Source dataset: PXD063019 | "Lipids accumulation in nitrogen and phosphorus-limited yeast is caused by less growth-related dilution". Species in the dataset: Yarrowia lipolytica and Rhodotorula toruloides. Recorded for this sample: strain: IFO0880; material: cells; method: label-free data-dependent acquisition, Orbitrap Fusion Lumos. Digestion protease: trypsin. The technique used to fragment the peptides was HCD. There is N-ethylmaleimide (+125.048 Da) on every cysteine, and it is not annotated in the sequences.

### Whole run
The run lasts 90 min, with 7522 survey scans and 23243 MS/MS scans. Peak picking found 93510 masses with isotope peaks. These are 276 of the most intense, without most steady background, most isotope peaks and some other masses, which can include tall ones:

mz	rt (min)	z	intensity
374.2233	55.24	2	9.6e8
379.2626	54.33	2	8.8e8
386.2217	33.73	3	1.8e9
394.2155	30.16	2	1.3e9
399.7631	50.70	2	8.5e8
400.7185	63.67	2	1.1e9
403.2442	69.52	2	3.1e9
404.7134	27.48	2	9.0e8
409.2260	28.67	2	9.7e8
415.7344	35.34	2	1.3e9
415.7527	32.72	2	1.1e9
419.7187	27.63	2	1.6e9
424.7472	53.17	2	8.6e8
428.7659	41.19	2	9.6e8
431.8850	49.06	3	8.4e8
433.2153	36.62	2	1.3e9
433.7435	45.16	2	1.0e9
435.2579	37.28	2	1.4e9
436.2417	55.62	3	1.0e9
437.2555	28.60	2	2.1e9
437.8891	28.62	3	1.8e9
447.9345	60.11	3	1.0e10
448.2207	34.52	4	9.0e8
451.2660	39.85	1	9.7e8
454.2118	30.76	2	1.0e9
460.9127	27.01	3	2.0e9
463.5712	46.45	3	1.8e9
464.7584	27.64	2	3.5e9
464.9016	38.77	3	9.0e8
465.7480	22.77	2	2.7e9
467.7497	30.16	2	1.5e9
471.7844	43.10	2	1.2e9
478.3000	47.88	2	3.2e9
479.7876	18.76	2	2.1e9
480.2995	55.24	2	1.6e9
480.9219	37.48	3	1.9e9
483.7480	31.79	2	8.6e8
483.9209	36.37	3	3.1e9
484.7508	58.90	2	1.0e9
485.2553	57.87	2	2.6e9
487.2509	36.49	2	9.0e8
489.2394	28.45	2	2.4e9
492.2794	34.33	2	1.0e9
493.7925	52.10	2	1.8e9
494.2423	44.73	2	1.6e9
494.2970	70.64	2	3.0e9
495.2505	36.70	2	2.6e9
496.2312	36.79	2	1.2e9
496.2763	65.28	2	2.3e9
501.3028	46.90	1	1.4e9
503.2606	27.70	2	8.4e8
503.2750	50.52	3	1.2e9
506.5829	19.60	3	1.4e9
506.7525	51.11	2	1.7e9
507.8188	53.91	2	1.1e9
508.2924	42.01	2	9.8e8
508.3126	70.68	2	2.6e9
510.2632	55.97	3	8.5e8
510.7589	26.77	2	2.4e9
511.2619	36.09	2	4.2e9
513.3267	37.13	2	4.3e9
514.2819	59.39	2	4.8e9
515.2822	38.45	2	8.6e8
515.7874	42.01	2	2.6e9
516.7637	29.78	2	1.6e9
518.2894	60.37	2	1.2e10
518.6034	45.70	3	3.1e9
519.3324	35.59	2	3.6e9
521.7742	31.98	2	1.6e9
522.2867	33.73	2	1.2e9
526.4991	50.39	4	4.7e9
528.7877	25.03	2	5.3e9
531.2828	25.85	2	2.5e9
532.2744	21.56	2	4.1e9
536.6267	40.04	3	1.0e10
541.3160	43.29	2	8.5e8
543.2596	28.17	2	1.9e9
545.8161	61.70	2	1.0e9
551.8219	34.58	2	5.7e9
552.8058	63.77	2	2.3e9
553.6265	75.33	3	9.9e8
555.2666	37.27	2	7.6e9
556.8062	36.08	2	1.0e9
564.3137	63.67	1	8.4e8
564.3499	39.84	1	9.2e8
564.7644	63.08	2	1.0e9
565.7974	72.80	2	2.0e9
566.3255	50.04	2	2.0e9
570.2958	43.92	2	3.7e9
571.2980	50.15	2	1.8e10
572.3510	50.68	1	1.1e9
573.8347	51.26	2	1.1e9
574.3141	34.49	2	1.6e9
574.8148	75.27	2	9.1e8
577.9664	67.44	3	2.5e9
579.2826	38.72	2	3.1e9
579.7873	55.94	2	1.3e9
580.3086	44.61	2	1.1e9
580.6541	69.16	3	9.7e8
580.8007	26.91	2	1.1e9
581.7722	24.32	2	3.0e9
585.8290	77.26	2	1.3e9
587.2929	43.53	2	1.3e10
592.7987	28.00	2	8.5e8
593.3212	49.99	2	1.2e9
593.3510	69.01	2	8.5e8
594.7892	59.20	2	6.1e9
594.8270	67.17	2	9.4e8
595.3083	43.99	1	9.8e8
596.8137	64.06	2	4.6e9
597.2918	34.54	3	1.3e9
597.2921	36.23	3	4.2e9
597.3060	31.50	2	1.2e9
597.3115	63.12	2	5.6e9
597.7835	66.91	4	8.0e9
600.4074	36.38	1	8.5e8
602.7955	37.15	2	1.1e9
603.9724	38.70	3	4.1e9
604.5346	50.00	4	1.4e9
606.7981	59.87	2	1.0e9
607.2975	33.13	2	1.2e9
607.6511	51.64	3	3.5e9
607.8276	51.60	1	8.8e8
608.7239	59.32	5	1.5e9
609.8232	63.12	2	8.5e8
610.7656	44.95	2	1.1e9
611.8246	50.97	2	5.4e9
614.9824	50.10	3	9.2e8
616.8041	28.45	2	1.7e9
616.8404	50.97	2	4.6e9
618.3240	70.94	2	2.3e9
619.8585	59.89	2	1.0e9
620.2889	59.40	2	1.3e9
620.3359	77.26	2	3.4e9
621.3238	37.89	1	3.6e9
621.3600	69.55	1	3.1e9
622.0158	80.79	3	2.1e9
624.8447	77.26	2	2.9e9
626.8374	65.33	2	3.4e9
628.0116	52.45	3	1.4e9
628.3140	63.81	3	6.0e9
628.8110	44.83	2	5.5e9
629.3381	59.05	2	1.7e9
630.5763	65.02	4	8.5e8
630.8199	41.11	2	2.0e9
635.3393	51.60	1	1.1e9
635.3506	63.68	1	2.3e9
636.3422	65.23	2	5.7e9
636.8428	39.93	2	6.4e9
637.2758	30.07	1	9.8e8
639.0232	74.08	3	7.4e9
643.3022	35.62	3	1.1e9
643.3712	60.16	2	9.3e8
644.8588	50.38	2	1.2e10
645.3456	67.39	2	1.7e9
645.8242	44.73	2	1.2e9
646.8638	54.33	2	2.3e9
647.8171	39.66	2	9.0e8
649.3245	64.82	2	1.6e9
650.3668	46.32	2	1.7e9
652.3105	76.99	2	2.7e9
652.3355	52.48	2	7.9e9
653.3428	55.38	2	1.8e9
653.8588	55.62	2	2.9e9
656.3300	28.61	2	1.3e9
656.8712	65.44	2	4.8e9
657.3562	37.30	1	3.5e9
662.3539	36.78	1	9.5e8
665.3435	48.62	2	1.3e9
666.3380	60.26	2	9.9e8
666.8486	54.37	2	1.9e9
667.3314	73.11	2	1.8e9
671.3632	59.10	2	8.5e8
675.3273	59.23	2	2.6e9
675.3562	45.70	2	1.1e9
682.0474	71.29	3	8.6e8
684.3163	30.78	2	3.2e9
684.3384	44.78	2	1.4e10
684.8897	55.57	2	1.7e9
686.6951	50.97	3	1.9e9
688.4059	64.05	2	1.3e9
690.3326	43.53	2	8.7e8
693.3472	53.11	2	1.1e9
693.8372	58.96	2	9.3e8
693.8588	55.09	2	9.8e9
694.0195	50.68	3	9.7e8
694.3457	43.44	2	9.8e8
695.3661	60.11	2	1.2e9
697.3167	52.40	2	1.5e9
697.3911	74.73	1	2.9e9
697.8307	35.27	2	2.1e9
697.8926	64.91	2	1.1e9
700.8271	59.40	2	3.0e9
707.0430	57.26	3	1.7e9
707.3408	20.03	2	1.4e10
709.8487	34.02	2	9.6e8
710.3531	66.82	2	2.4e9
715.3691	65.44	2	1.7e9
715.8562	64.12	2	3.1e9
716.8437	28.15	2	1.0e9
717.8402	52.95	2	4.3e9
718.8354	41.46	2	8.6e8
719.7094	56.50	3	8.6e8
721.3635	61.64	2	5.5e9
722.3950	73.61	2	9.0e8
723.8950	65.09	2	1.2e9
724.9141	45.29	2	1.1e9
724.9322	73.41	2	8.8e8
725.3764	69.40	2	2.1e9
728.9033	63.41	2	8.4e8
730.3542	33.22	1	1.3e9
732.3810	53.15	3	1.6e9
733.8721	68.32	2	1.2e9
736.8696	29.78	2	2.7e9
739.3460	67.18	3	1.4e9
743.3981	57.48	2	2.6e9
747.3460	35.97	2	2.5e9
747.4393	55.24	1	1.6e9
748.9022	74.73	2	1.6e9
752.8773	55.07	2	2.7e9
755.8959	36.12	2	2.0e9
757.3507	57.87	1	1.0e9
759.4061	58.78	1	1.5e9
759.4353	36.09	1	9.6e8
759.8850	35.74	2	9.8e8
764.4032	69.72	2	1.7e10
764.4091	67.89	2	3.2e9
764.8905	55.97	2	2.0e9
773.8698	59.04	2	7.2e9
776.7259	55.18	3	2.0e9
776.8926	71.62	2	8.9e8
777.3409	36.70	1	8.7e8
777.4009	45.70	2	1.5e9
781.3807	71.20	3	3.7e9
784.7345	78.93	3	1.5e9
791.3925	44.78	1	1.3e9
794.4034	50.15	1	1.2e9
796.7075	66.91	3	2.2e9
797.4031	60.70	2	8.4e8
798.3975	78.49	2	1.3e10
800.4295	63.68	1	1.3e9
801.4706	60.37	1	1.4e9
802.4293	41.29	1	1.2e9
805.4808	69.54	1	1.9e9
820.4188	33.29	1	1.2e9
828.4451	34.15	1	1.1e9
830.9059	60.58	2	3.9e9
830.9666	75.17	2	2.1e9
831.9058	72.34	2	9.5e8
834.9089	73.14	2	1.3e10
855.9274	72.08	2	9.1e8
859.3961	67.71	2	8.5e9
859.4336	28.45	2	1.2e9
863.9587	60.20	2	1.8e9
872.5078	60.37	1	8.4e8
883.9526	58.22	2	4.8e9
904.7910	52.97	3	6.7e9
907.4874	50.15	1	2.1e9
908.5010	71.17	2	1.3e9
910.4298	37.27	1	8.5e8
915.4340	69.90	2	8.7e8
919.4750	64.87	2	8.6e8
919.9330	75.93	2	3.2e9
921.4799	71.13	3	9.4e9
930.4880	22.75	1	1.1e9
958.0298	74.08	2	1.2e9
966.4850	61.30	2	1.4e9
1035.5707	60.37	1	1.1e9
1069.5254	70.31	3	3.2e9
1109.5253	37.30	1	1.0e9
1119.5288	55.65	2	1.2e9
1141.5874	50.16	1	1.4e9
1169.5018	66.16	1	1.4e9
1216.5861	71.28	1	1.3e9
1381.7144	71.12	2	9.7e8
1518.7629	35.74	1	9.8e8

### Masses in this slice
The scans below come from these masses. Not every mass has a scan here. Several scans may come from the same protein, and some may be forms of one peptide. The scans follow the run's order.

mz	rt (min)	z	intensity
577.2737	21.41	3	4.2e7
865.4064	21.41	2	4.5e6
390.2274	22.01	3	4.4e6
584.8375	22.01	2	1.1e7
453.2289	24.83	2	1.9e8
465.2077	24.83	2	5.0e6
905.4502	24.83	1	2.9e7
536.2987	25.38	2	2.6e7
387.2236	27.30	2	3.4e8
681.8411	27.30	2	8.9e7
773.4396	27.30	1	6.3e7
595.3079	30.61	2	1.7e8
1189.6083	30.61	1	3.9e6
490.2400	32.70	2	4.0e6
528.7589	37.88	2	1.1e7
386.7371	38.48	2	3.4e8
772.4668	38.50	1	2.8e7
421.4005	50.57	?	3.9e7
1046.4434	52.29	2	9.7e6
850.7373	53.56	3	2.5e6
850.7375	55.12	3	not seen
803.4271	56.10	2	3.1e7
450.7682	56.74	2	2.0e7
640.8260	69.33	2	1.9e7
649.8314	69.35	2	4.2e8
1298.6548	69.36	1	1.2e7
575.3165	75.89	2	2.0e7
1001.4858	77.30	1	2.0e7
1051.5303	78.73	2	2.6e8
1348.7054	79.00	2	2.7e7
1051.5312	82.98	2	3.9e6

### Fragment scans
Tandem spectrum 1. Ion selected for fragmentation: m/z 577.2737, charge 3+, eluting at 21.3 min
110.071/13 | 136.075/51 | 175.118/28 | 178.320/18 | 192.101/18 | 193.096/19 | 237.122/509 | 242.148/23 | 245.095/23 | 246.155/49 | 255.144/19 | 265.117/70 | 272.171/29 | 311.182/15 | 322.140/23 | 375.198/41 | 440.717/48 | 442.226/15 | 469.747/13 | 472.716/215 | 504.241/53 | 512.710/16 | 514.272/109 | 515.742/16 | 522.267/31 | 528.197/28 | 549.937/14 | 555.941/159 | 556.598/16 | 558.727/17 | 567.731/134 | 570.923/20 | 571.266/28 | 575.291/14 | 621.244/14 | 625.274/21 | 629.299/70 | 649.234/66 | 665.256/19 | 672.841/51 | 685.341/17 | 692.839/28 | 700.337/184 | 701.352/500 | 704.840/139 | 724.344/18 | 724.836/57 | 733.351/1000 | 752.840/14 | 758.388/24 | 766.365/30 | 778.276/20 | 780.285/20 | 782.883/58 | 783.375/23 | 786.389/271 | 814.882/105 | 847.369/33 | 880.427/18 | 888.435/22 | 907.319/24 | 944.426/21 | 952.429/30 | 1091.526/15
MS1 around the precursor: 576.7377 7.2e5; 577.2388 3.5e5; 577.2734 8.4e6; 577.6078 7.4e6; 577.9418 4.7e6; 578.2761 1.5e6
Best match: TYGPRPNPM[+15.9949]ADNQPR 99%
Annotation: Y immonium 136.08; y1 175.12; a2 237.12; int PM[+15.9949] 245.10; y2-NH3 255.14; b2 265.12; y2 272.17; int GPR 311.18; b3 322.14; y8-CH4SO++ 440.72; b8++ 442.23; y8++ 472.72; y4 514.27; b9++ 515.74; prec-CH4SO+++ 555.94; prec-H2O+++ 571.27; b5 575.29; y5 629.30; y12-CH4SO++ 672.84; y6 700.34; y13-CH4SO++ 701.35; y12++ 704.84; y13-H2O++ 724.34; y13-NH3++ 724.84; y13++ 733.35; a7 758.39; y14-CH4SO++ 782.88; y7-CH4SO 783.38; b7 786.39; y14++ 814.88; y7 847.37; y8-CH4SO 880.43; y8 944.43; y10-CH4SO 1091.53

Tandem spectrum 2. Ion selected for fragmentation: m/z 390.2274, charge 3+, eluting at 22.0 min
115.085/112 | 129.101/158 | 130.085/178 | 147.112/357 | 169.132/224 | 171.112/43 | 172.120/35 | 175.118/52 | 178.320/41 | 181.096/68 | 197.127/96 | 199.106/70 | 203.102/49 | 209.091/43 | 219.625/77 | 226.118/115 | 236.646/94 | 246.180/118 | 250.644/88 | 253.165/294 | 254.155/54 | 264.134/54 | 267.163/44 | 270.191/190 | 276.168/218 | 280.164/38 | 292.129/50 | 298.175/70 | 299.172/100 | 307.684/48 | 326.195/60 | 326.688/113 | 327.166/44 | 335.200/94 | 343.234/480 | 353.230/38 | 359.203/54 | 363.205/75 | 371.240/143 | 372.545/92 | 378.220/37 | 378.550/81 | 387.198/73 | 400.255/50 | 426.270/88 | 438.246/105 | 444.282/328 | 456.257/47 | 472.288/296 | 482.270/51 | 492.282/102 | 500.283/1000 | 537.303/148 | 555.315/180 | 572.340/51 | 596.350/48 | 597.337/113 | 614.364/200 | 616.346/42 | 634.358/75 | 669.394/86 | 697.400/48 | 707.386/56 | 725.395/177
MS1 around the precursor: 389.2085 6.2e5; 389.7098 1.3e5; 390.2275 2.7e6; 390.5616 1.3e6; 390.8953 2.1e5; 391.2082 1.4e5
Best match: LRTEPQTPVK 99%
Annotation: y1-H2O 129.10; y1-NH3 130.09; y1 147.11; int PV-CO 169.13; int TP-CO 171.11; y3++ 172.12; int TP-H2O 181.10; int PV 197.13; int TP 199.11; int PQ 226.12; y2 246.18; b4++ 250.64; b2-NH3 253.17; b2 270.19; int TPV-H2O 280.16; int TPV 298.18; b5++ 299.17; y6-H2O++ 326.20; y6-NH3++ 326.69; int PQT 327.17; y6++ 335.20; y3 343.23; b3-H2O 353.23; b6++ 363.21; b3 371.24; int RTE 387.20; y4-H2O 426.27; y4 444.28; a4 472.29; b4-H2O 482.27; b4 500.28; y5-NH3 555.32; y5 572.34; b5 597.34; y6 669.39; a6 697.40; b6-H2O 707.39; b6 725.40

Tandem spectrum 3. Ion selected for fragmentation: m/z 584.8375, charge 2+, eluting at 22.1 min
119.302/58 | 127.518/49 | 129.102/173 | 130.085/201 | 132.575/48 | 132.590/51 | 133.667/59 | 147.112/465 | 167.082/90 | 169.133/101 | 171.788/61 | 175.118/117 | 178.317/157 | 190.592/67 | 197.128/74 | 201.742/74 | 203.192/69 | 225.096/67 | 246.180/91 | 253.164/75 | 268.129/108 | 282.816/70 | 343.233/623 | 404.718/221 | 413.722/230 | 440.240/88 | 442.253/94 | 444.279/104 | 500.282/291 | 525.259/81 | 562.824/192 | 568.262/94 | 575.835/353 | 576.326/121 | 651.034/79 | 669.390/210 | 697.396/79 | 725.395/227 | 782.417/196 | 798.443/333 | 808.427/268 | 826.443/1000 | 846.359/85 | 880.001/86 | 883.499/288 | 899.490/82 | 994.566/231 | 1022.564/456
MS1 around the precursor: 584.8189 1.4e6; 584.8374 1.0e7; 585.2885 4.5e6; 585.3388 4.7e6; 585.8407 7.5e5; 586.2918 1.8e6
The same neutral mass as scan 2, in a different charge state and at about the same time. Recurring here: scan 2's b4, b6, y1, y2, y3, y4 and y6.
Best match: LRTEPQTPVK 99%
Annotation: y1-H2O 129.10; y1-NH3 130.09; y1 147.11; int PV-CO 169.13; int PV 197.13; y2 246.18; b2-NH3 253.16; y3 343.23; b7-H2O++ 404.72; b7++ 413.72; y4 444.28; b4 500.28; prec-H2O++ 575.84; prec-NH3++ 576.33; y6 669.39; a6 697.40; b6 725.40; y7 798.44; b7-H2O 808.43; b7 826.44; y8 899.49; a9 994.57; b9 1022.56

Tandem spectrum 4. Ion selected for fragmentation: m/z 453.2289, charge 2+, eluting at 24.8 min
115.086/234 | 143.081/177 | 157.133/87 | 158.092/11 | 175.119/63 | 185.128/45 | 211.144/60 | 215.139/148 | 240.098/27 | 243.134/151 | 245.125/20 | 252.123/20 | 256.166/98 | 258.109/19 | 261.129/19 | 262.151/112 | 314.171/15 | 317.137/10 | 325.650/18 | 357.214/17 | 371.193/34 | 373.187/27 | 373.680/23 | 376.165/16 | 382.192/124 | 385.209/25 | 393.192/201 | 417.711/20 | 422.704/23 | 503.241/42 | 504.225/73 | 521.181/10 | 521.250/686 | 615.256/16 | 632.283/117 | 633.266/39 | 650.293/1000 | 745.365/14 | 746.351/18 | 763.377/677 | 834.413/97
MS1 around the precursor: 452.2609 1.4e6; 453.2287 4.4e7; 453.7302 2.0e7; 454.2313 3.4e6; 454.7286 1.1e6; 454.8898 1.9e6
Best match: AALEQMSR 99%
Annotation: a2 115.09; b2 143.08; int AL-CO 157.13; y1-NH3 158.09; y1 175.12; int AL 185.13; int LE-CO 215.14; int EQ-H2O 240.10; int LE 243.13; y2-NH3 245.13; y4-H2O++ 252.12; b3 256.17; int EQ 258.11; y4++ 261.13; y2 262.15; int ALE 314.17; y5-NH3++ 317.14; y5++ 325.65; a4 357.21; int LEQ 371.19; y6-H2O++ 373.19; y6-NH3++ 373.68; y3-NH3 376.17; y6++ 382.19; b4 385.21; y3 393.19; y7++ 417.71; y4-H2O 503.24; y4-NH3 504.23; y4 521.25; y5-H2O 632.28; y5-NH3 633.27; y5 650.29; y6-H2O 745.37; y6-NH3 746.35; y6 763.38; y7 834.41

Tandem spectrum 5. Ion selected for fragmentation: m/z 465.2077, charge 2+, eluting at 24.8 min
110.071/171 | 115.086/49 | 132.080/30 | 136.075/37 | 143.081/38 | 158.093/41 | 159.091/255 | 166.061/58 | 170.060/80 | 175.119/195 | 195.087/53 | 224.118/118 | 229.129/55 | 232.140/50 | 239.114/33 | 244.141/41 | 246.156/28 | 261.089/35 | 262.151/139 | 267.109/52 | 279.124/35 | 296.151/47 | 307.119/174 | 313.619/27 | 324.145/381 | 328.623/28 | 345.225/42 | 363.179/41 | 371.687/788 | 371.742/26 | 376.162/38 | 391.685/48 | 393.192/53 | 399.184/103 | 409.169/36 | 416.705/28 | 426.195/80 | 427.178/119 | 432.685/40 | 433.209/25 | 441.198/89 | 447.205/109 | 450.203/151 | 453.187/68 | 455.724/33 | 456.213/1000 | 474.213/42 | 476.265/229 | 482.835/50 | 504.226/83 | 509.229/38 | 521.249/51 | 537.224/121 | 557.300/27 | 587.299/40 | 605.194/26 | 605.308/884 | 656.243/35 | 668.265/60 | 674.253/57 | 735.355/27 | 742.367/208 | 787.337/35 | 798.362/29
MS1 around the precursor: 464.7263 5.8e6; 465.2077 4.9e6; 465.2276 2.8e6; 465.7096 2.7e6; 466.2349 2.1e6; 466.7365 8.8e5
Compared with scan 4, the neutral mass is about 23.96 Da heavier. Shared peaks include that scan's b2, y1, y2, y3 and y4. Shifted by that mass: scan 4's b4 to 409.17, y5 to 674.25, y6 to 787.34.
Best match: AALEQMSR with an aluminium ion in place of three protons (+23.958 Da) (unlocalised) 90%
Annotation: a2 115.09; b2 143.08; y1-NH3 158.09; y1 175.12; y2-H2O 244.14; y2 262.15; y5-H2O++ 328.62; y3-NH3 376.16; y3 393.19; b4 409.17; y4-NH3 504.23; a5 509.23; y4 521.25; b5 537.22; y5-H2O 656.24; b6 668.27; y5 674.25; y6 787.34

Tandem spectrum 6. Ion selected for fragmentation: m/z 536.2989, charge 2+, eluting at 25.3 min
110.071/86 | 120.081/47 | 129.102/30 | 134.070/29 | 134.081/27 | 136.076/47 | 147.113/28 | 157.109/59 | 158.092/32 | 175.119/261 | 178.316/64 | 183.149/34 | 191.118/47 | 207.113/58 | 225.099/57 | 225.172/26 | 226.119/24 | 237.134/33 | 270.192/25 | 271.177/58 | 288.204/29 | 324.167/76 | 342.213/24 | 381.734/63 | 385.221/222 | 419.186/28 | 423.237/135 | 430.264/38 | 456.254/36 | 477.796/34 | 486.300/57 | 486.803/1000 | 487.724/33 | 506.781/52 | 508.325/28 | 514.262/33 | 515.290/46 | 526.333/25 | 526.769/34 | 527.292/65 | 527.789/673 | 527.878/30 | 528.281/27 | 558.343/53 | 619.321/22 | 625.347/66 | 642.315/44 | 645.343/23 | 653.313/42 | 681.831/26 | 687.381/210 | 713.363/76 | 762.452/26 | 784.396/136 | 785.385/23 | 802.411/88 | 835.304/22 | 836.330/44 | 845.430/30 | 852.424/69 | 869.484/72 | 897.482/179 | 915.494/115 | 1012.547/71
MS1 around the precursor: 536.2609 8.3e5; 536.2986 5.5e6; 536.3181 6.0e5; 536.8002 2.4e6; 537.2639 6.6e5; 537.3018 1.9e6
Best match: RLDEQAALR 99%
Annotation: y1-H2O 157.11; y1-NH3 158.09; y1 175.12; b2 270.19; y2-NH3 271.18; y2 288.20; y3-NH3 342.21; b3 385.22; b4 514.26; prec-H2O++ 527.29; prec-NH3++ 527.79; y5 558.34; b5 642.32; y6 687.38; b6 713.36; b7 784.40; y7-NH3 785.39; y7 802.41; a8 869.48; b8 897.48; y8 915.49

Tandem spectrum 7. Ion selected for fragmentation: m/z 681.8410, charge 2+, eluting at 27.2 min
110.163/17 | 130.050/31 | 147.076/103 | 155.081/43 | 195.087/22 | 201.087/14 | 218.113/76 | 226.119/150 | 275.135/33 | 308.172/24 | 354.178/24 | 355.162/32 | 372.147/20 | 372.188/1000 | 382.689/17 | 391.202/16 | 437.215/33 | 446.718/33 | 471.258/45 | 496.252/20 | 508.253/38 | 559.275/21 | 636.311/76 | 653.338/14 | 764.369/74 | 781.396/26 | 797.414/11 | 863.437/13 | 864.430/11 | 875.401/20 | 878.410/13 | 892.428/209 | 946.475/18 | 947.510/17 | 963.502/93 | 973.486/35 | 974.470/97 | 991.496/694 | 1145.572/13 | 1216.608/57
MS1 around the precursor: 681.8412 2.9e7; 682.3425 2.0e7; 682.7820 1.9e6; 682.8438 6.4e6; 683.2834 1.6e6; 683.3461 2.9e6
Best match: GHLEAQQQVPGAQ 99%
Annotation: y1-NH3 130.05; y1 147.08; int PG 155.08; b2 195.09; y2-NH3 201.09; y2 218.11; int PGA 226.12; y3 275.14; b3 308.17; y4-H2O 354.18; y4-NH3 355.16; y4 372.19; b7++ 382.69; b4 437.22; b8++ 446.72; y5 471.26; b9++ 496.25; b5 508.25; b6 636.31; y12++ 653.34; b7 764.37; a8 864.43; b8-NH3 875.40; b8 892.43; a9 963.50; b9-H2O 973.49; b9-NH3 974.47; b9 991.50; b11 1145.57; b12 1216.61

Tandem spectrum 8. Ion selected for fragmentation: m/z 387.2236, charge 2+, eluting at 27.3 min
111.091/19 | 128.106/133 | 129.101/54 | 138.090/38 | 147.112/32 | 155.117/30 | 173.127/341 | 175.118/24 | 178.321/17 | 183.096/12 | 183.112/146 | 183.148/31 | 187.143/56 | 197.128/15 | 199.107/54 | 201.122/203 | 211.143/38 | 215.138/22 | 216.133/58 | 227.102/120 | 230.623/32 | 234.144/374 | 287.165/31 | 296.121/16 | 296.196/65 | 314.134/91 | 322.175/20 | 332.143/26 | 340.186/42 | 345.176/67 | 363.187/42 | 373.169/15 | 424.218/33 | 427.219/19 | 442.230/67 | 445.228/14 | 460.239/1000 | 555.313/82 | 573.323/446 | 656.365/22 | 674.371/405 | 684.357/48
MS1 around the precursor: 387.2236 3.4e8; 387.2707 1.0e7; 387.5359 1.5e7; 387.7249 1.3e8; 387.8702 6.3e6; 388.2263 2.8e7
Best match: VTLPESK 99%
Annotation: y1-H2O 129.10; y1 147.11; a2 173.13; b2-H2O 183.11; int LP-CO 183.15; int TL-CO 187.14; int TL-H2O 197.13; int PE-CO 199.11; b2 201.12; int LP 211.14; int TL 215.14; y2-H2O 216.13; int PE 227.10; y4++ 230.62; y2 234.14; y5++ 287.17; int PES-H2O 296.12; b3-H2O 296.20; int PES 314.13; int LPE-H2O 322.18; int LPE 340.19; y3-H2O 345.18; y3 363.19; int LPES 427.22; y4-H2O 442.23; y4 460.24; y5-H2O 555.31; y5 573.32; y6-H2O 656.37; y6 674.37

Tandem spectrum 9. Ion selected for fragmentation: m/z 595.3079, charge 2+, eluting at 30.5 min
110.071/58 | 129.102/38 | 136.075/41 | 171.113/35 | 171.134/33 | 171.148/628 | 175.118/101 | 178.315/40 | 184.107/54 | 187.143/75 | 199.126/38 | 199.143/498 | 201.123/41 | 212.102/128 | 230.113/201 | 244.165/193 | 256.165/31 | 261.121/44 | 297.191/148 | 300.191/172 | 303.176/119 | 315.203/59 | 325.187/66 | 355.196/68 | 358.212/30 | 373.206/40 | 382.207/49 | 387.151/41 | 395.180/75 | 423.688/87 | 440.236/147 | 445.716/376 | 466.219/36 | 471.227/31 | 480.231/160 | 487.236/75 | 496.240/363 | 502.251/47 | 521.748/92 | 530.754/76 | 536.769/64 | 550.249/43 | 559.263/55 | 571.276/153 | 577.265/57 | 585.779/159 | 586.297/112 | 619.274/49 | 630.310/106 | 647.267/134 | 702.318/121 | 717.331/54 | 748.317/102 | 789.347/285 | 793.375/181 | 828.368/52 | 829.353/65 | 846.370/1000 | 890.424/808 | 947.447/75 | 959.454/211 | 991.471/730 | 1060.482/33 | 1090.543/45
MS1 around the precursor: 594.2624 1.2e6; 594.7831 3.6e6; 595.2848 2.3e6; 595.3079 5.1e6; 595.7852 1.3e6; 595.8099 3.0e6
Best match: VVTPYQEEPK 99%
Annotation: y1-H2O 129.10; Y immonium 136.08; a2 171.15; b2 199.14; int VT 201.12; y2 244.17; int PY 261.12; b3 300.19; y3-H2O 355.20; y3 373.21; int QEE 387.15; y7++ 445.72; y8-H2O++ 487.24; y8++ 496.24; y4 502.25; y9-H2O++ 536.77; prec-H2O++ 586.30; y5 630.31; int PYQEE 647.27; y6 793.38; y7 890.42; y8 991.47; y9 1090.54
Probably co-isolated: AGTLGSMMHQR, charge 2, m/z 594.78; its peaks: y1 175.12; b3 230.11; y2 303.18; y3 440.24; y4 571.28; y5 702.32; y6 789.35; y7 846.37; y8 959.45

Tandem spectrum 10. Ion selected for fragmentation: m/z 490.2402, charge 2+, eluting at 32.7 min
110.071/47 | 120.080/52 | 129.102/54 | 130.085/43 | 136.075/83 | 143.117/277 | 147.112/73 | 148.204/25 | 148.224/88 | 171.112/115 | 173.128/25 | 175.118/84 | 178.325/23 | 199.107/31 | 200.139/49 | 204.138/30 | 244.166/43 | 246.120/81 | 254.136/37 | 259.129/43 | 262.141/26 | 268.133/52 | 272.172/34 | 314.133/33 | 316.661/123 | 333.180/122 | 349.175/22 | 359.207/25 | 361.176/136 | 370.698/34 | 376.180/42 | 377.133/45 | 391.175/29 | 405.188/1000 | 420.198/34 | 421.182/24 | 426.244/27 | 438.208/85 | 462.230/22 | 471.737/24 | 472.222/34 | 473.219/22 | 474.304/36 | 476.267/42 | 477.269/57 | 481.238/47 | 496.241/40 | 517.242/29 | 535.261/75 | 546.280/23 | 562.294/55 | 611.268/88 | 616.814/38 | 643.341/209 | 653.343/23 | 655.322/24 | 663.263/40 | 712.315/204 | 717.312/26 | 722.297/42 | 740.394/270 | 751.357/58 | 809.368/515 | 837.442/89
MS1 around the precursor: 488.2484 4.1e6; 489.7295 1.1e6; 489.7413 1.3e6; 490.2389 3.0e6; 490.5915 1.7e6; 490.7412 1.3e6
Best match: AVPTDFSDK 99%
Annotation: F immonium 120.08; y1-H2O 129.10; y1-NH3 130.09; a2 143.12; y1 147.11; b2 171.11; int PT 199.11; y2 262.14; int PTD 314.13; y3 349.18; y7++ 405.19; prec-H2O++ 481.24; y4 496.24; y5 611.27; int PTDFSD 663.26; y6 712.32; y7 809.37

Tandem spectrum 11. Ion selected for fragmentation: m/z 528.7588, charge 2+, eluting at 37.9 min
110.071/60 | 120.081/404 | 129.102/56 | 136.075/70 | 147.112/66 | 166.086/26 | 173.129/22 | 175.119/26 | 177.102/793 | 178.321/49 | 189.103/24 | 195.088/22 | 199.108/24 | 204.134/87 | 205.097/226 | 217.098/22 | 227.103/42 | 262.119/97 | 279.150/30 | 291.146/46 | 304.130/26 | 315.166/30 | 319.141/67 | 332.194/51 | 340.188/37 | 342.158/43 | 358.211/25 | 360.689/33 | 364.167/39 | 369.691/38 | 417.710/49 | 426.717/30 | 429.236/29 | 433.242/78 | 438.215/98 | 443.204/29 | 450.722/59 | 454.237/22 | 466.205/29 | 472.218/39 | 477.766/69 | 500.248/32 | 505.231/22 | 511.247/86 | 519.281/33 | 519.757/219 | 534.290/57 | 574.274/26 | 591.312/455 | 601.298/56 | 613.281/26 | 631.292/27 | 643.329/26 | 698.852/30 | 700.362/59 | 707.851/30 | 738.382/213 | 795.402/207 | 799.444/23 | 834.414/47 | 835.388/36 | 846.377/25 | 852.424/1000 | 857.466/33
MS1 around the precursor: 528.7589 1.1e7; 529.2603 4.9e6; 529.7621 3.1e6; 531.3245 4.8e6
Best match: GFNGFSTAQK 55%; GFNFGSTAQK 10%
Annotation (best match): F immonium 120.08; y1-H2O 129.10; y1 147.11; a2 177.10; b2 205.10; int FN 262.12; a3 291.15; b3 319.14; y7-H2O++ 360.69; y7++ 369.69; y8-H2O++ 417.71; y8++ 426.72; y9++ 500.25; prec-H2O++ 519.76; y5 534.29; y7 738.38; y8-H2O 834.41; y8-NH3 835.39; y8 852.42

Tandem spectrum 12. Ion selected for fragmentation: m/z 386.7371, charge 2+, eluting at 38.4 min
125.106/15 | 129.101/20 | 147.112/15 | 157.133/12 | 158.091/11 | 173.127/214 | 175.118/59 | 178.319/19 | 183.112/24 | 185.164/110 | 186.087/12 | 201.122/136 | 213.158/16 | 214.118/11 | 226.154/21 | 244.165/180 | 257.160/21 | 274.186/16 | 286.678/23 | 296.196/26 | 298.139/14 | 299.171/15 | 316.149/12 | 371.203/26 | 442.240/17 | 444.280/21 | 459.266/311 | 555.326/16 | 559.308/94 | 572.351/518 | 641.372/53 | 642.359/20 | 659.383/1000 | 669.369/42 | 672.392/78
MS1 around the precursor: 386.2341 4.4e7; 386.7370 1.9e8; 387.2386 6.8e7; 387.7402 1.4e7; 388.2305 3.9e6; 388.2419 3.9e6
Best match: ISLANVR 85%
Annotation: y1-NH3 158.09; a2 173.13; y1 175.12; b2-H2O 183.11; int AN 186.09; b2 201.12; int NV 214.12; y2-NH3 257.16; y2 274.19; y5++ 286.68; b3-H2O 296.20; int LAN 299.17; y3-NH3 371.20; y4-NH3 442.24; y4 459.27; y5-NH3 555.33; y5 572.35; y6-H2O 641.37; y6-NH3 642.36; y6 659.38

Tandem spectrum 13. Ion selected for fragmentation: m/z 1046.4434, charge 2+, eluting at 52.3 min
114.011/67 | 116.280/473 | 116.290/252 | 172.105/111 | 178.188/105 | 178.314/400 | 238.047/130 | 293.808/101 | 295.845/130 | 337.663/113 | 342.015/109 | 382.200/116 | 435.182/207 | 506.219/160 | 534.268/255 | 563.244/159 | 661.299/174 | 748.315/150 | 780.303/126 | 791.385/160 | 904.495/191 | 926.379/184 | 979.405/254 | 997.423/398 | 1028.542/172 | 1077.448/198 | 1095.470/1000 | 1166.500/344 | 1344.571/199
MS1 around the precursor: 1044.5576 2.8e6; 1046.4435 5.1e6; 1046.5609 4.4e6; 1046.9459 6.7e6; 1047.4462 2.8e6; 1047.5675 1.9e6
Best match: MGGAGGGFYQAPSYGGAGAGGGSSA 90%
Annotation: y6 435.18; y7 506.22; y8 563.24; y11 748.32; b9-H2O 780.30; b10 926.38; b11-H2O 979.41; b11 997.42; b12-NH3 1077.45; y14 1095.47; y15 1166.50; b14 1344.57

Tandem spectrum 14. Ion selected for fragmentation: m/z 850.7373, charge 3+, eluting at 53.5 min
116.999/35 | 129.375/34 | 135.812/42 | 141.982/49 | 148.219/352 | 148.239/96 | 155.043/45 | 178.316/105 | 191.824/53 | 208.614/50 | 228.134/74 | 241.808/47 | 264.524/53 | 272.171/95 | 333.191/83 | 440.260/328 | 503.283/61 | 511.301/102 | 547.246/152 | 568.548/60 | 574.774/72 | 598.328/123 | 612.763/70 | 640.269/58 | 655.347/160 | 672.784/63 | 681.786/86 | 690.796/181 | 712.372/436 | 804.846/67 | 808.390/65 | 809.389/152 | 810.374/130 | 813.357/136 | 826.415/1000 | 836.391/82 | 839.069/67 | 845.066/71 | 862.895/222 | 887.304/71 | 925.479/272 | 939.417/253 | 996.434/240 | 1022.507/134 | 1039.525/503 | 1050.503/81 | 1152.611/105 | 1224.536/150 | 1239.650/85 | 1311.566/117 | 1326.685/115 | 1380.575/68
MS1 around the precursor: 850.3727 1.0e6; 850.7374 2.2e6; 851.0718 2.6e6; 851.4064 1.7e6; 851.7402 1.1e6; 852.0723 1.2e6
Best match: TQN[+0.9840]GHTGLEGPMSSLNVNGGSAPAPR 85%; TQ[+0.9840]NGHTGLEGPMSSLNVNGGSAPAPR 10%
Annotation (best match): int LN 228.13; y2 272.17; y4 440.26; y5 511.30; b11++ 547.25; y6 598.33; b12++ 612.76; b6 640.27; y7 655.35; b14-H2O++ 690.80; y8 712.37; b16-NH3++ 804.85; y9-NH3 809.39; b8 810.37; b16++ 813.36; y9 826.42; prec-NH3+++ 845.07; b17++ 862.90; y10 925.48; b9 939.42; b10 996.43; y11-NH3 1022.51; y11 1039.53; y12 1152.61; b12 1224.54; y13 1239.65; b13 1311.57; y14 1326.69; b14-H2O 1380.58

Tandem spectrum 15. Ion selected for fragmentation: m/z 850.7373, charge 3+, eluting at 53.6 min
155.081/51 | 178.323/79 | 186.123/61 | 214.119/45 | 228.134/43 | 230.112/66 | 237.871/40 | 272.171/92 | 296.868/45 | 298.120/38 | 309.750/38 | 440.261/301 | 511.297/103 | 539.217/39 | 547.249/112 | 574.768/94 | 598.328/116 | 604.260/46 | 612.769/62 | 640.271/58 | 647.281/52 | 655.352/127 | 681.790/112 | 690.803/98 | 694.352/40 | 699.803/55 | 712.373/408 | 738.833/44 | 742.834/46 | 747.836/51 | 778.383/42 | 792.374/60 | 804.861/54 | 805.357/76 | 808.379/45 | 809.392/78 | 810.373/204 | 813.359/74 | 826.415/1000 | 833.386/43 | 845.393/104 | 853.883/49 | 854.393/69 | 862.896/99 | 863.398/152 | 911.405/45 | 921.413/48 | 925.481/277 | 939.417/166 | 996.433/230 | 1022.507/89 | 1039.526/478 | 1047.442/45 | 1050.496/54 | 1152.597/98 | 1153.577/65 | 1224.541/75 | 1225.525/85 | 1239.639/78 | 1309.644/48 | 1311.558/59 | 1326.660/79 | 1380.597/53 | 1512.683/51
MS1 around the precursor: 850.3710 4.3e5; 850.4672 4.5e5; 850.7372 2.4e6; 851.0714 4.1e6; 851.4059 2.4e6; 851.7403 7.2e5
Same precursor as scan 14 and at about the same time. Shared peaks include scan 14's y7, y8, y9, y10, y11, y12, y13 and y14.
Best match: TQN[+0.9840]GHTGLEGPMSSLNVNGGSAPAPR 95%
Annotation: int GP 155.08; int NV-CO 186.12; int NV 214.12; int LN 228.13; b2 230.11; y2 272.17; y4 440.26; y5 511.30; b5 539.22; b11++ 547.25; y6 598.33; b12-NH3++ 604.26; b12++ 612.77; b6 640.27; b13-H2O++ 647.28; y7 655.35; b14-H2O++ 690.80; y8-H2O 694.35; b14++ 699.80; y8 712.37; b15-NH3++ 747.84; b8-H2O 792.37; b16-NH3++ 804.86; b16-NH3++ M+1 805.36; y9-NH3 809.39; b8 810.37; b16++ 813.36; y9 826.42; b17-H2O++ 853.88; b17-NH3++ 854.39; b17++ 862.90; b17++ M+1 863.40; b18-NH3++ 911.41; b9-H2O 921.41; y10 925.48; b9 939.42; b10 996.43; y11-NH3 1022.51; y11 1039.53; y12 1152.60; b12 1224.54; y13 1239.64; y14-NH3 1309.64; b13 1311.56; y14 1326.66; b14-H2O 1380.60

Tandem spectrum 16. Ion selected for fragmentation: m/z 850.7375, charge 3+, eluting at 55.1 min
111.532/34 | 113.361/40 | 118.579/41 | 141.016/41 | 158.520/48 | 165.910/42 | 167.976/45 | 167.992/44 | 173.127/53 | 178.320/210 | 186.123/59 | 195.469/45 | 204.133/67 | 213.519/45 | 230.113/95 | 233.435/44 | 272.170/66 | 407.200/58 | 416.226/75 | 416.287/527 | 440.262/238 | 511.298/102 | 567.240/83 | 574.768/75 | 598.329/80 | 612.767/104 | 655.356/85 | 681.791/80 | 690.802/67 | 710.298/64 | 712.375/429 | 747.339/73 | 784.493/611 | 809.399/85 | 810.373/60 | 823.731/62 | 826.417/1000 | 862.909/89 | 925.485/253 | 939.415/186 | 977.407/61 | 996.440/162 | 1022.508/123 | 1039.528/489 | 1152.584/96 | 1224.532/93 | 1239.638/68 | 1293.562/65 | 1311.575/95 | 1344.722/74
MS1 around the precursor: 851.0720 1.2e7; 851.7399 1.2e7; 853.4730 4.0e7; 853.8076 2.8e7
Same precursor as scan 14, but 2 min later. Shared peaks include scan 14's y5, y6, y7, y8, y9, y10, y11 and y13.
Best match: TQN[+0.9840]GHTGLEGPMSSLNVNGGSAPAPR 90%
Annotation: b2 230.11; y2 272.17; y4 440.26; y5 511.30; y6 598.33; b12++ 612.77; y7 655.36; b14-H2O++ 690.80; y8 712.38; b15-H2O++ 747.34; y9-NH3 809.40; b8 810.37; y9 826.42; b17++ 862.91; y10 925.49; b9 939.42; b10 996.44; y11-NH3 1022.51; y11 1039.53; b12 1224.53; y13 1239.64; b13-H2O 1293.56; b13 1311.58

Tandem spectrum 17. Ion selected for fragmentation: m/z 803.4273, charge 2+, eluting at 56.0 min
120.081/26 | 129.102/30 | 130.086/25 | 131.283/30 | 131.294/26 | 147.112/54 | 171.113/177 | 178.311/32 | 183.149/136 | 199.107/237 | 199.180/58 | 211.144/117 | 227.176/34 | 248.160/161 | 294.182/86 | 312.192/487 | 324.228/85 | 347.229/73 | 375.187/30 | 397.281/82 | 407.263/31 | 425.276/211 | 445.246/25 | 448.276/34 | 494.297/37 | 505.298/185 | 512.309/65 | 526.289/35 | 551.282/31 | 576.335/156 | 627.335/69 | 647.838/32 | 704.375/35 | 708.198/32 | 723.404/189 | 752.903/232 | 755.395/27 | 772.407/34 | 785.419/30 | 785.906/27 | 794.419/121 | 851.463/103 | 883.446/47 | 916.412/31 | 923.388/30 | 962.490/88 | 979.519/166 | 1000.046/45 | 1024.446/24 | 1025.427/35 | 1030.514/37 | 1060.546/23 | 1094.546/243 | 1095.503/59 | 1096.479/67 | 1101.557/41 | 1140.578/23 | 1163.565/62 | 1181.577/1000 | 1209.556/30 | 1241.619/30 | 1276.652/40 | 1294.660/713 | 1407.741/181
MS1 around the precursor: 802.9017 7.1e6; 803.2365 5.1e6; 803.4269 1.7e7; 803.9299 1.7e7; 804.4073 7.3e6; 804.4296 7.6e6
Best match: TPILSDQQFAGTVTK 99%
Annotation: F immonium 120.08; y1-H2O 129.10; y1-NH3 130.09; y1 147.11; a2 171.11; int PI-CO 183.15; b2 199.11; int IL-CO 199.18; int PI 211.14; int IL 227.18; y2 248.16; b3-H2O 294.18; b3 312.19; int PIL 324.23; y3 347.23; a4 397.28; b4-H2O 407.26; b4 425.28; y4 448.28; b5-H2O 494.30; y5 505.30; b5 512.31; int PILSD 526.29; y6 576.34; b6 627.34; y12++ 647.84; y13++ 704.38; y7 723.40; y14++ 752.90; b7 755.40; prec-H2O++ 794.42; y8 851.46; b8 883.45; y9-NH3 962.49; y9 979.52; b9 1030.51; y10 1094.55; b10 1101.56; b11-H2O 1140.58; y11-H2O 1163.57; y11 1181.58; b12-H2O 1241.62; y12-H2O 1276.65; y12 1294.66; y13 1407.74

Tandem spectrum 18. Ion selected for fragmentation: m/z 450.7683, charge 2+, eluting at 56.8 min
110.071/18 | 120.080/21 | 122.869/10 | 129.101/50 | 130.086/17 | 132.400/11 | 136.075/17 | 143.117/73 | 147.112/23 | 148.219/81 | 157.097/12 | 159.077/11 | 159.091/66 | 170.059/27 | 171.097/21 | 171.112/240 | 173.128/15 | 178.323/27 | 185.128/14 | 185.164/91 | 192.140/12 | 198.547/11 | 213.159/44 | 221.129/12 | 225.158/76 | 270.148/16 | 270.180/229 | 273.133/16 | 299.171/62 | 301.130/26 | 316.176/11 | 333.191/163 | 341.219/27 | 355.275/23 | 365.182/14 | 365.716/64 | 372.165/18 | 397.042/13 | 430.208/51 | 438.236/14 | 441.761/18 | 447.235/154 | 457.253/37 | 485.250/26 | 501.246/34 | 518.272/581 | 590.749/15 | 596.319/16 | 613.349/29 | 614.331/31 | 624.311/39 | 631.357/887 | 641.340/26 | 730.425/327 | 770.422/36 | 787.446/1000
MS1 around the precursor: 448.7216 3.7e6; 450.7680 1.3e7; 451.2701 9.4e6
Best match: LGVLANWK 99%
Annotation: y1-H2O 129.10; y1-NH3 130.09; a2 143.12; y1 147.11; int GV 157.10; W immonium 159.09; b2 171.11; int LA 185.13; int VL-CO 185.16; int VL 213.16; b3 270.18; int NW-CO 273.13; int LAN 299.17; int NW 301.13; y2 333.19; int GVLA 341.22; y6++ 365.72; int ANW 372.17; y3-NH3 430.21; prec-H2O++ 441.76; y3 447.24; int LANW 485.25; y4-NH3 501.25; y4 518.27; y5-NH3 614.33; y5 631.36; y6 730.43; y7-NH3 770.42; y7 787.45

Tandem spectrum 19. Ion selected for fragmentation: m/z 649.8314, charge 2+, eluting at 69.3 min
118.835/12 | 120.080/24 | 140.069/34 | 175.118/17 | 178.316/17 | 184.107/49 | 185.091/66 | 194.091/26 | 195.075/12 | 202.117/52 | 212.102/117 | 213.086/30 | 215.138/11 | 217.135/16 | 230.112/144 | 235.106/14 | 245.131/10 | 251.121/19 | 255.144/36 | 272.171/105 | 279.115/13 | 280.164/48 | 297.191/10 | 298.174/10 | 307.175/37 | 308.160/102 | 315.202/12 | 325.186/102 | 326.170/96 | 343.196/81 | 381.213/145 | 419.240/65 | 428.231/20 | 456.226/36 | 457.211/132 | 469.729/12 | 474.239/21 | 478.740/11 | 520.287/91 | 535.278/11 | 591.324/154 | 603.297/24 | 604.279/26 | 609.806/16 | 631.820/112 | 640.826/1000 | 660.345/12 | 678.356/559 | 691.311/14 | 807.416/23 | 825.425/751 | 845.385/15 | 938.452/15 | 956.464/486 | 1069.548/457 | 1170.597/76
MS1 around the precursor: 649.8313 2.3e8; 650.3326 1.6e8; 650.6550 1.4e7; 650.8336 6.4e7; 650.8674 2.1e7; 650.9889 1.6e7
Best match: QTLMFSATFPR 99%
Annotation: F immonium 120.08; y1 175.12; a2 202.12; b2-H2O 212.10; b2-NH3 213.09; int TL 215.14; int LM-CO 217.14; b2 230.11; int FS 235.11; int LM 245.13; int MF-CO 251.12; y2-NH3 255.14; y2 272.17; int MF 279.12; a3 315.20; b3-H2O 325.19; b3-NH3 326.17; b3 343.20; y3 419.24; b4-H2O 456.23; b4-NH3 457.21; y8-H2O++ 469.73; b4 474.24; y8++ 478.74; y4 520.29; y9++ 535.28; y5 591.32; b5-H2O 603.30; b5-NH3 604.28; prec-H2O++ 640.83; y6-H2O 660.35; y6 678.36; b6-NH3 691.31; y7-H2O 807.42; y7 825.43; y8-H2O 938.45; y8 956.46; y9 1069.55; y10 1170.60

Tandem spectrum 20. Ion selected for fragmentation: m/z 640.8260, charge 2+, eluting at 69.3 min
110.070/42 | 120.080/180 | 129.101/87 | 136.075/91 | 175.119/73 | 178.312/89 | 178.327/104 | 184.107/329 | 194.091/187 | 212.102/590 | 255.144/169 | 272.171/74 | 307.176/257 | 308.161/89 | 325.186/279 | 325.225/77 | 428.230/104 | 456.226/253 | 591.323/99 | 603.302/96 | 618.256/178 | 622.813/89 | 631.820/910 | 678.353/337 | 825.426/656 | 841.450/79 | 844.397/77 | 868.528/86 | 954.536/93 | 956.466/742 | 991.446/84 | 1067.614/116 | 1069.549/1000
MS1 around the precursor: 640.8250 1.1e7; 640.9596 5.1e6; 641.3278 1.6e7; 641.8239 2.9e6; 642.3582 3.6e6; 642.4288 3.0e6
Compared with scan 19, this peptide measures about 18.01 Da lighter. Recurring here: scan 19's y1, y2, y5, y6, y7, y8 and y9. Moved by the same mass: that scan's b2 to 212.10, b3 to 325.19, b4 to 456.23.
Best match: QT[-18.0106]LMFSATFPR 90%
Annotation: F immonium 120.08; y1 175.12; a2 184.11; b2-H2O 194.09; b2 212.10; y2-NH3 255.14; y2 272.17; b3-H2O 307.18; b3-NH3 308.16; b3 325.19; a4 428.23; b4 456.23; y5 591.32; b5 603.30; prec-H2O++ 631.82; y6 678.35; y7 825.43; b8-H2O 844.40; y8 956.47; y9 1069.55

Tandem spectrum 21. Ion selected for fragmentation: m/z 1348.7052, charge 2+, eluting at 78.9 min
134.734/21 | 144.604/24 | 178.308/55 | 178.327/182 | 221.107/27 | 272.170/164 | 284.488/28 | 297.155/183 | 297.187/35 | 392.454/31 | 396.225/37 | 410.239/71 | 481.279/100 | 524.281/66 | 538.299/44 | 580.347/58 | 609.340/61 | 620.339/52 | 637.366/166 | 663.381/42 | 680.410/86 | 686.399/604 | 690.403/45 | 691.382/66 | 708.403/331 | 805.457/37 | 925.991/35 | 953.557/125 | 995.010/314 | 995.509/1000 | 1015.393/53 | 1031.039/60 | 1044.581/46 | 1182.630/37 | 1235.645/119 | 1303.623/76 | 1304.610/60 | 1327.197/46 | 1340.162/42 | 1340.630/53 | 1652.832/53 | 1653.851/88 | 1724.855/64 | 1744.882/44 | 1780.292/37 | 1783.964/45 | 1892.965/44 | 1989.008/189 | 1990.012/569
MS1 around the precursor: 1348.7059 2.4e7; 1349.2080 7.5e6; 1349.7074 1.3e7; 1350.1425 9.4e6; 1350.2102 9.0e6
Best match: VGAPAQLAPPAAGGGGGWGGNPAVPAFVPR 90%
Annotation: y2 272.17; int PAQ 297.16; b5 396.23; int PAQL 410.24; int PAQLA 481.28; b6 524.28; b7-NH3 620.34; b7 637.37; a8 680.41; y6 686.40; b8-NH3 691.38; b8 708.40; b9 805.46; y9 953.56; y22++ 995.01; b12 1044.58; y18 1652.83; y22 1989.01

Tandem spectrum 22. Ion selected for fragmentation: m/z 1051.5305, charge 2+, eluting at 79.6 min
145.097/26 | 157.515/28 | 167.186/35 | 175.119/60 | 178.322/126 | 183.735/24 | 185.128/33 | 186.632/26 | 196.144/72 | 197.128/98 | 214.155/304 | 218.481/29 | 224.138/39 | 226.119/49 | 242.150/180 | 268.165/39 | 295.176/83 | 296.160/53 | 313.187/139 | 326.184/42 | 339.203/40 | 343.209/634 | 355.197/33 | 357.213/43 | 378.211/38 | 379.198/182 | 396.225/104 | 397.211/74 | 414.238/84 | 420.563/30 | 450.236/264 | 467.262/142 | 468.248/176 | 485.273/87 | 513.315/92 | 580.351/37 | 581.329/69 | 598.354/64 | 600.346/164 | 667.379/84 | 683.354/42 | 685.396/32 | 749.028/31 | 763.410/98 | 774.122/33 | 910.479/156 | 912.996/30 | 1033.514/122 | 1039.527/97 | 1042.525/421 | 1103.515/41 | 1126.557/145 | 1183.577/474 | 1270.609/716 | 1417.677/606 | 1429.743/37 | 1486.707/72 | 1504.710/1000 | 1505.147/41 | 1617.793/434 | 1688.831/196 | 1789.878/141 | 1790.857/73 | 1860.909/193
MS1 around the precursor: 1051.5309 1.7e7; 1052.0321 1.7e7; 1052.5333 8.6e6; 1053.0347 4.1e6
Best match: QIATALSFSGSEFYSGIPAR 99%
Annotation: y1 175.12; int IA 185.13; a2 214.16; b2-H2O 224.14; b2 242.15; int GIP 268.17; b3-H2O 295.18; b3-NH3 296.16; b3 313.19; y3-NH3 326.18; int GIPA 339.20; y3 343.21; int SGIP 355.20; int IATA 357.21; b4-H2O 396.23; b4-NH3 397.21; b4 414.24; b5-H2O 467.26; b5-NH3 468.25; b5 485.27; y5 513.32; b6-H2O 580.35; b6-NH3 581.33; b6 598.35; y6 600.35; b7-H2O 667.38; b7 685.40; y7 763.41; y8 910.48; y9 1039.53; prec-H2O++ 1042.53; y10 1126.56; y11 1183.58; y12 1270.61; y13 1417.68; y14-H2O 1486.71; y14 1504.71; y15 1617.79; y16 1688.83; y17 1789.88; y18 1860.91

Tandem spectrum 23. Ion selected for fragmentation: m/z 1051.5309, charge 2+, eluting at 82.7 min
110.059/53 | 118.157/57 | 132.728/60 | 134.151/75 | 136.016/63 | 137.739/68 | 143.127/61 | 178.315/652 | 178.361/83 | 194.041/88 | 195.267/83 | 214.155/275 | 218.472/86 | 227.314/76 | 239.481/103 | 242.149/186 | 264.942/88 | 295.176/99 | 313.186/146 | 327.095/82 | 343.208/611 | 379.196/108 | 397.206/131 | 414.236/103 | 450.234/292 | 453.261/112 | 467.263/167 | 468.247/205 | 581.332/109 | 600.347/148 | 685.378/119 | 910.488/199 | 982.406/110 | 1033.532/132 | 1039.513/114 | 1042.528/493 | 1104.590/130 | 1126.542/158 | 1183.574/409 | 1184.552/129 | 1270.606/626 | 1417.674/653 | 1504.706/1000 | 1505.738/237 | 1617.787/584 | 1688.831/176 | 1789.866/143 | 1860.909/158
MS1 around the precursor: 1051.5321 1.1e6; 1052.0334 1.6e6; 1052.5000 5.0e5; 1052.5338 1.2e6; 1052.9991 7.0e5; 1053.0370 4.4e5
The same precursor as scan 22, but 3 min later. Shared peaks include scan 22's y11, y12, y13, y14, y15, y16, y17 and y18.
Best match: QIATALSFSGSEFYSGIPAR 99%
Annotation: a2 214.16; b2 242.15; b3-H2O 295.18; b3 313.19; y3 343.21; b4-NH3 397.21; b4 414.24; b5-H2O 467.26; b5-NH3 468.25; b6-NH3 581.33; y6 600.35; b7 685.38; y8 910.49; y9 1039.51; prec-H2O++ 1042.53; y10 1126.54; y11 1183.57; y12 1270.61; y13 1417.67; y14 1504.71; y15 1617.79; y16 1688.83; y17 1789.87; y18 1860.91

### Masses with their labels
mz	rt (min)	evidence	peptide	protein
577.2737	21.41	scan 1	TYGPRPNPM[+15.9949]ADNQPR	RNA helicase (A0A0K3CDW2)
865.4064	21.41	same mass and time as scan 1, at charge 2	TYGPRPNPM[+15.9949]ADNQPR	RNA helicase (A0A0K3CDW2)
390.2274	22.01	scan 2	LRTEPQTPVK	Hsp70 protein-domain containing protein (A0A0K3CBG2)
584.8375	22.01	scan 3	LRTEPQTPVK	Hsp70 protein-domain containing protein (A0A0K3CBG2)
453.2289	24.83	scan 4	AALEQMSR	Sperm nuclear basic protein PL-I isoform PLIb (A0A0K3CCE6)
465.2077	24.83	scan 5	AALEQMSR plus an aluminium ion in place of three protons (+23.958 Da), site not determined	Sperm nuclear basic protein PL-I isoform PLIb (A0A0K3CCE6)
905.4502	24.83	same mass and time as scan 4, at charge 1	AALEQMSR	Sperm nuclear basic protein PL-I isoform PLIb (A0A0K3CCE6)
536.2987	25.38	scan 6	RLDEQAALR	Sperm nuclear basic protein PL-I isoform PLIb (A0A0K3CCE6)
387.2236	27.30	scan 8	VTLPESK	Hsp70 protein-domain containing protein (A0A0K3CBG2)
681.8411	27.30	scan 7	GHLEAQQQVPGAQ	Hsp70 protein-domain containing protein (A0A0K3CBG2)
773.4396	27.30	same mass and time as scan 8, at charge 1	VTLPESK	Hsp70 protein-domain containing protein (A0A0K3CBG2)
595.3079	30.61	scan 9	VVTPYQEEPK	BY PROTMAP: gi|647403223|emb|CDR49365.1| RHTO0S26e00276g1_1 [Rhodosporidium toruloides] (A0A0K3C9R7)
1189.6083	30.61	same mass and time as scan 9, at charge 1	VVTPYQEEPK	BY PROTMAP: gi|647403223|emb|CDR49365.1| RHTO0S26e00276g1_1 [Rhodosporidium toruloides] (A0A0K3C9R7)
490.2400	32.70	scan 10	AVPTDFSDK	Hsp70 protein-domain containing protein (A0A0K3CBG2)
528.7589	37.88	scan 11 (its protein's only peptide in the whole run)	GFNGFSTAQK (uncertain)	a variant or close relative of Isovaleryl-CoA dehydrogenase (A0A511KIX6), if the peptide is right (rests on one peptide)
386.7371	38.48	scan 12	ISLANVR	RNA helicase (A0A0K3CDW2)
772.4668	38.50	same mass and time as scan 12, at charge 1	ISLANVR	RNA helicase (A0A0K3CDW2)
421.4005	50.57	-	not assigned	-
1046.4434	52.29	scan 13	MGGAGGGFYQAPSYGGAGAGGGSSA	RNA helicase (A0A0K3CDW2)
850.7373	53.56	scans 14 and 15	TQN[+0.9840]GHTGLEGPMSSLNVNGGSAPAPR	RNA helicase (A0A0K3CDW2)
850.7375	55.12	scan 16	TQN[+0.9840]GHTGLEGPMSSLNVNGGSAPAPR	RNA helicase (A0A0K3CDW2)
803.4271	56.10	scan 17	TPILSDQQFAGTVTK	BY PROTMAP: gi|647403223|emb|CDR49365.1| RHTO0S26e00276g1_1 [Rhodosporidium toruloides] (A0A0K3C9R7)
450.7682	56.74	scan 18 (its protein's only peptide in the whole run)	LGVLANWK	BY PROTMAP: gi|472582001|gb|EMS19709.1| ubiquitin-conjugating enzyme E2 variant [Rhodosporidium toruloides NP11] gi|647395050|emb|CDR36286.1| RHTO0S01e18316g1_1 [Rhodosporidium toruloides] (A0A0K3CCS3) (rests on one peptide)
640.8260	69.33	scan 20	QT[-18.0106]LMFSATFPR	RNA helicase (A0A0K3CDW2)
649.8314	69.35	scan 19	QTLMFSATFPR	RNA helicase (A0A0K3CDW2)
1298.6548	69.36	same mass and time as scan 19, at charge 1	QTLMFSATFPR	RNA helicase (A0A0K3CDW2)
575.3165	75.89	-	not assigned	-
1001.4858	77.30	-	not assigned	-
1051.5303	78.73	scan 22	QIATALSFSGSEFYSGIPAR	Hsp70 protein-domain containing protein (A0A0K3CBG2)
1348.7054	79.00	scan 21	VGAPAQLAPPAAGGGGGWGGNPAVPAFVPR	RNA helicase (A0A0K3CDW2)
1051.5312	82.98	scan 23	QIATALSFSGSEFYSGIPAR	Hsp70 protein-domain containing protein (A0A0K3CBG2)

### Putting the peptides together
- Scans 1, 12, 13, 14, 15, 16, 19, 20 and 21: 6 peptides of RNA helicase (FGENESH: predicted gene_2.381, A0A0K3CDW2). These scans cover residues 2-27, 50-79, 238-252, 330-336, 371-381 and 633-657 of its 659 residues.
- Scans 2, 3, 7, 8, 10, 22 and 23: 5 peptides of Hsp70 protein-domain containing protein (FGENESH: predicted gene_3.284, A0A0K3CBG2). These scans cover residues 33-42, 79-98, 186-194, 522-528 and 609-621 of its 627 residues.
- Scans 4, 5 and 6: 2 peptides of Sperm nuclear basic protein PL-I isoform PLIb (FGENESH: predicted gene_1.677, A0A0K3CCE6). These scans cover residues 91-98 and 105-113 of its 239 residues.
- Scans 9 and 17: 2 peptides of BY PROTMAP: gi|647403223|emb|CDR49365.1| RHTO0S26e00276g1_1 [Rhodosporidium toruloides] (FGENESH: predicted gene_4.141, A0A0K3C9R7). These scans cover residues 53-67 and 725-734 of its 880 residues.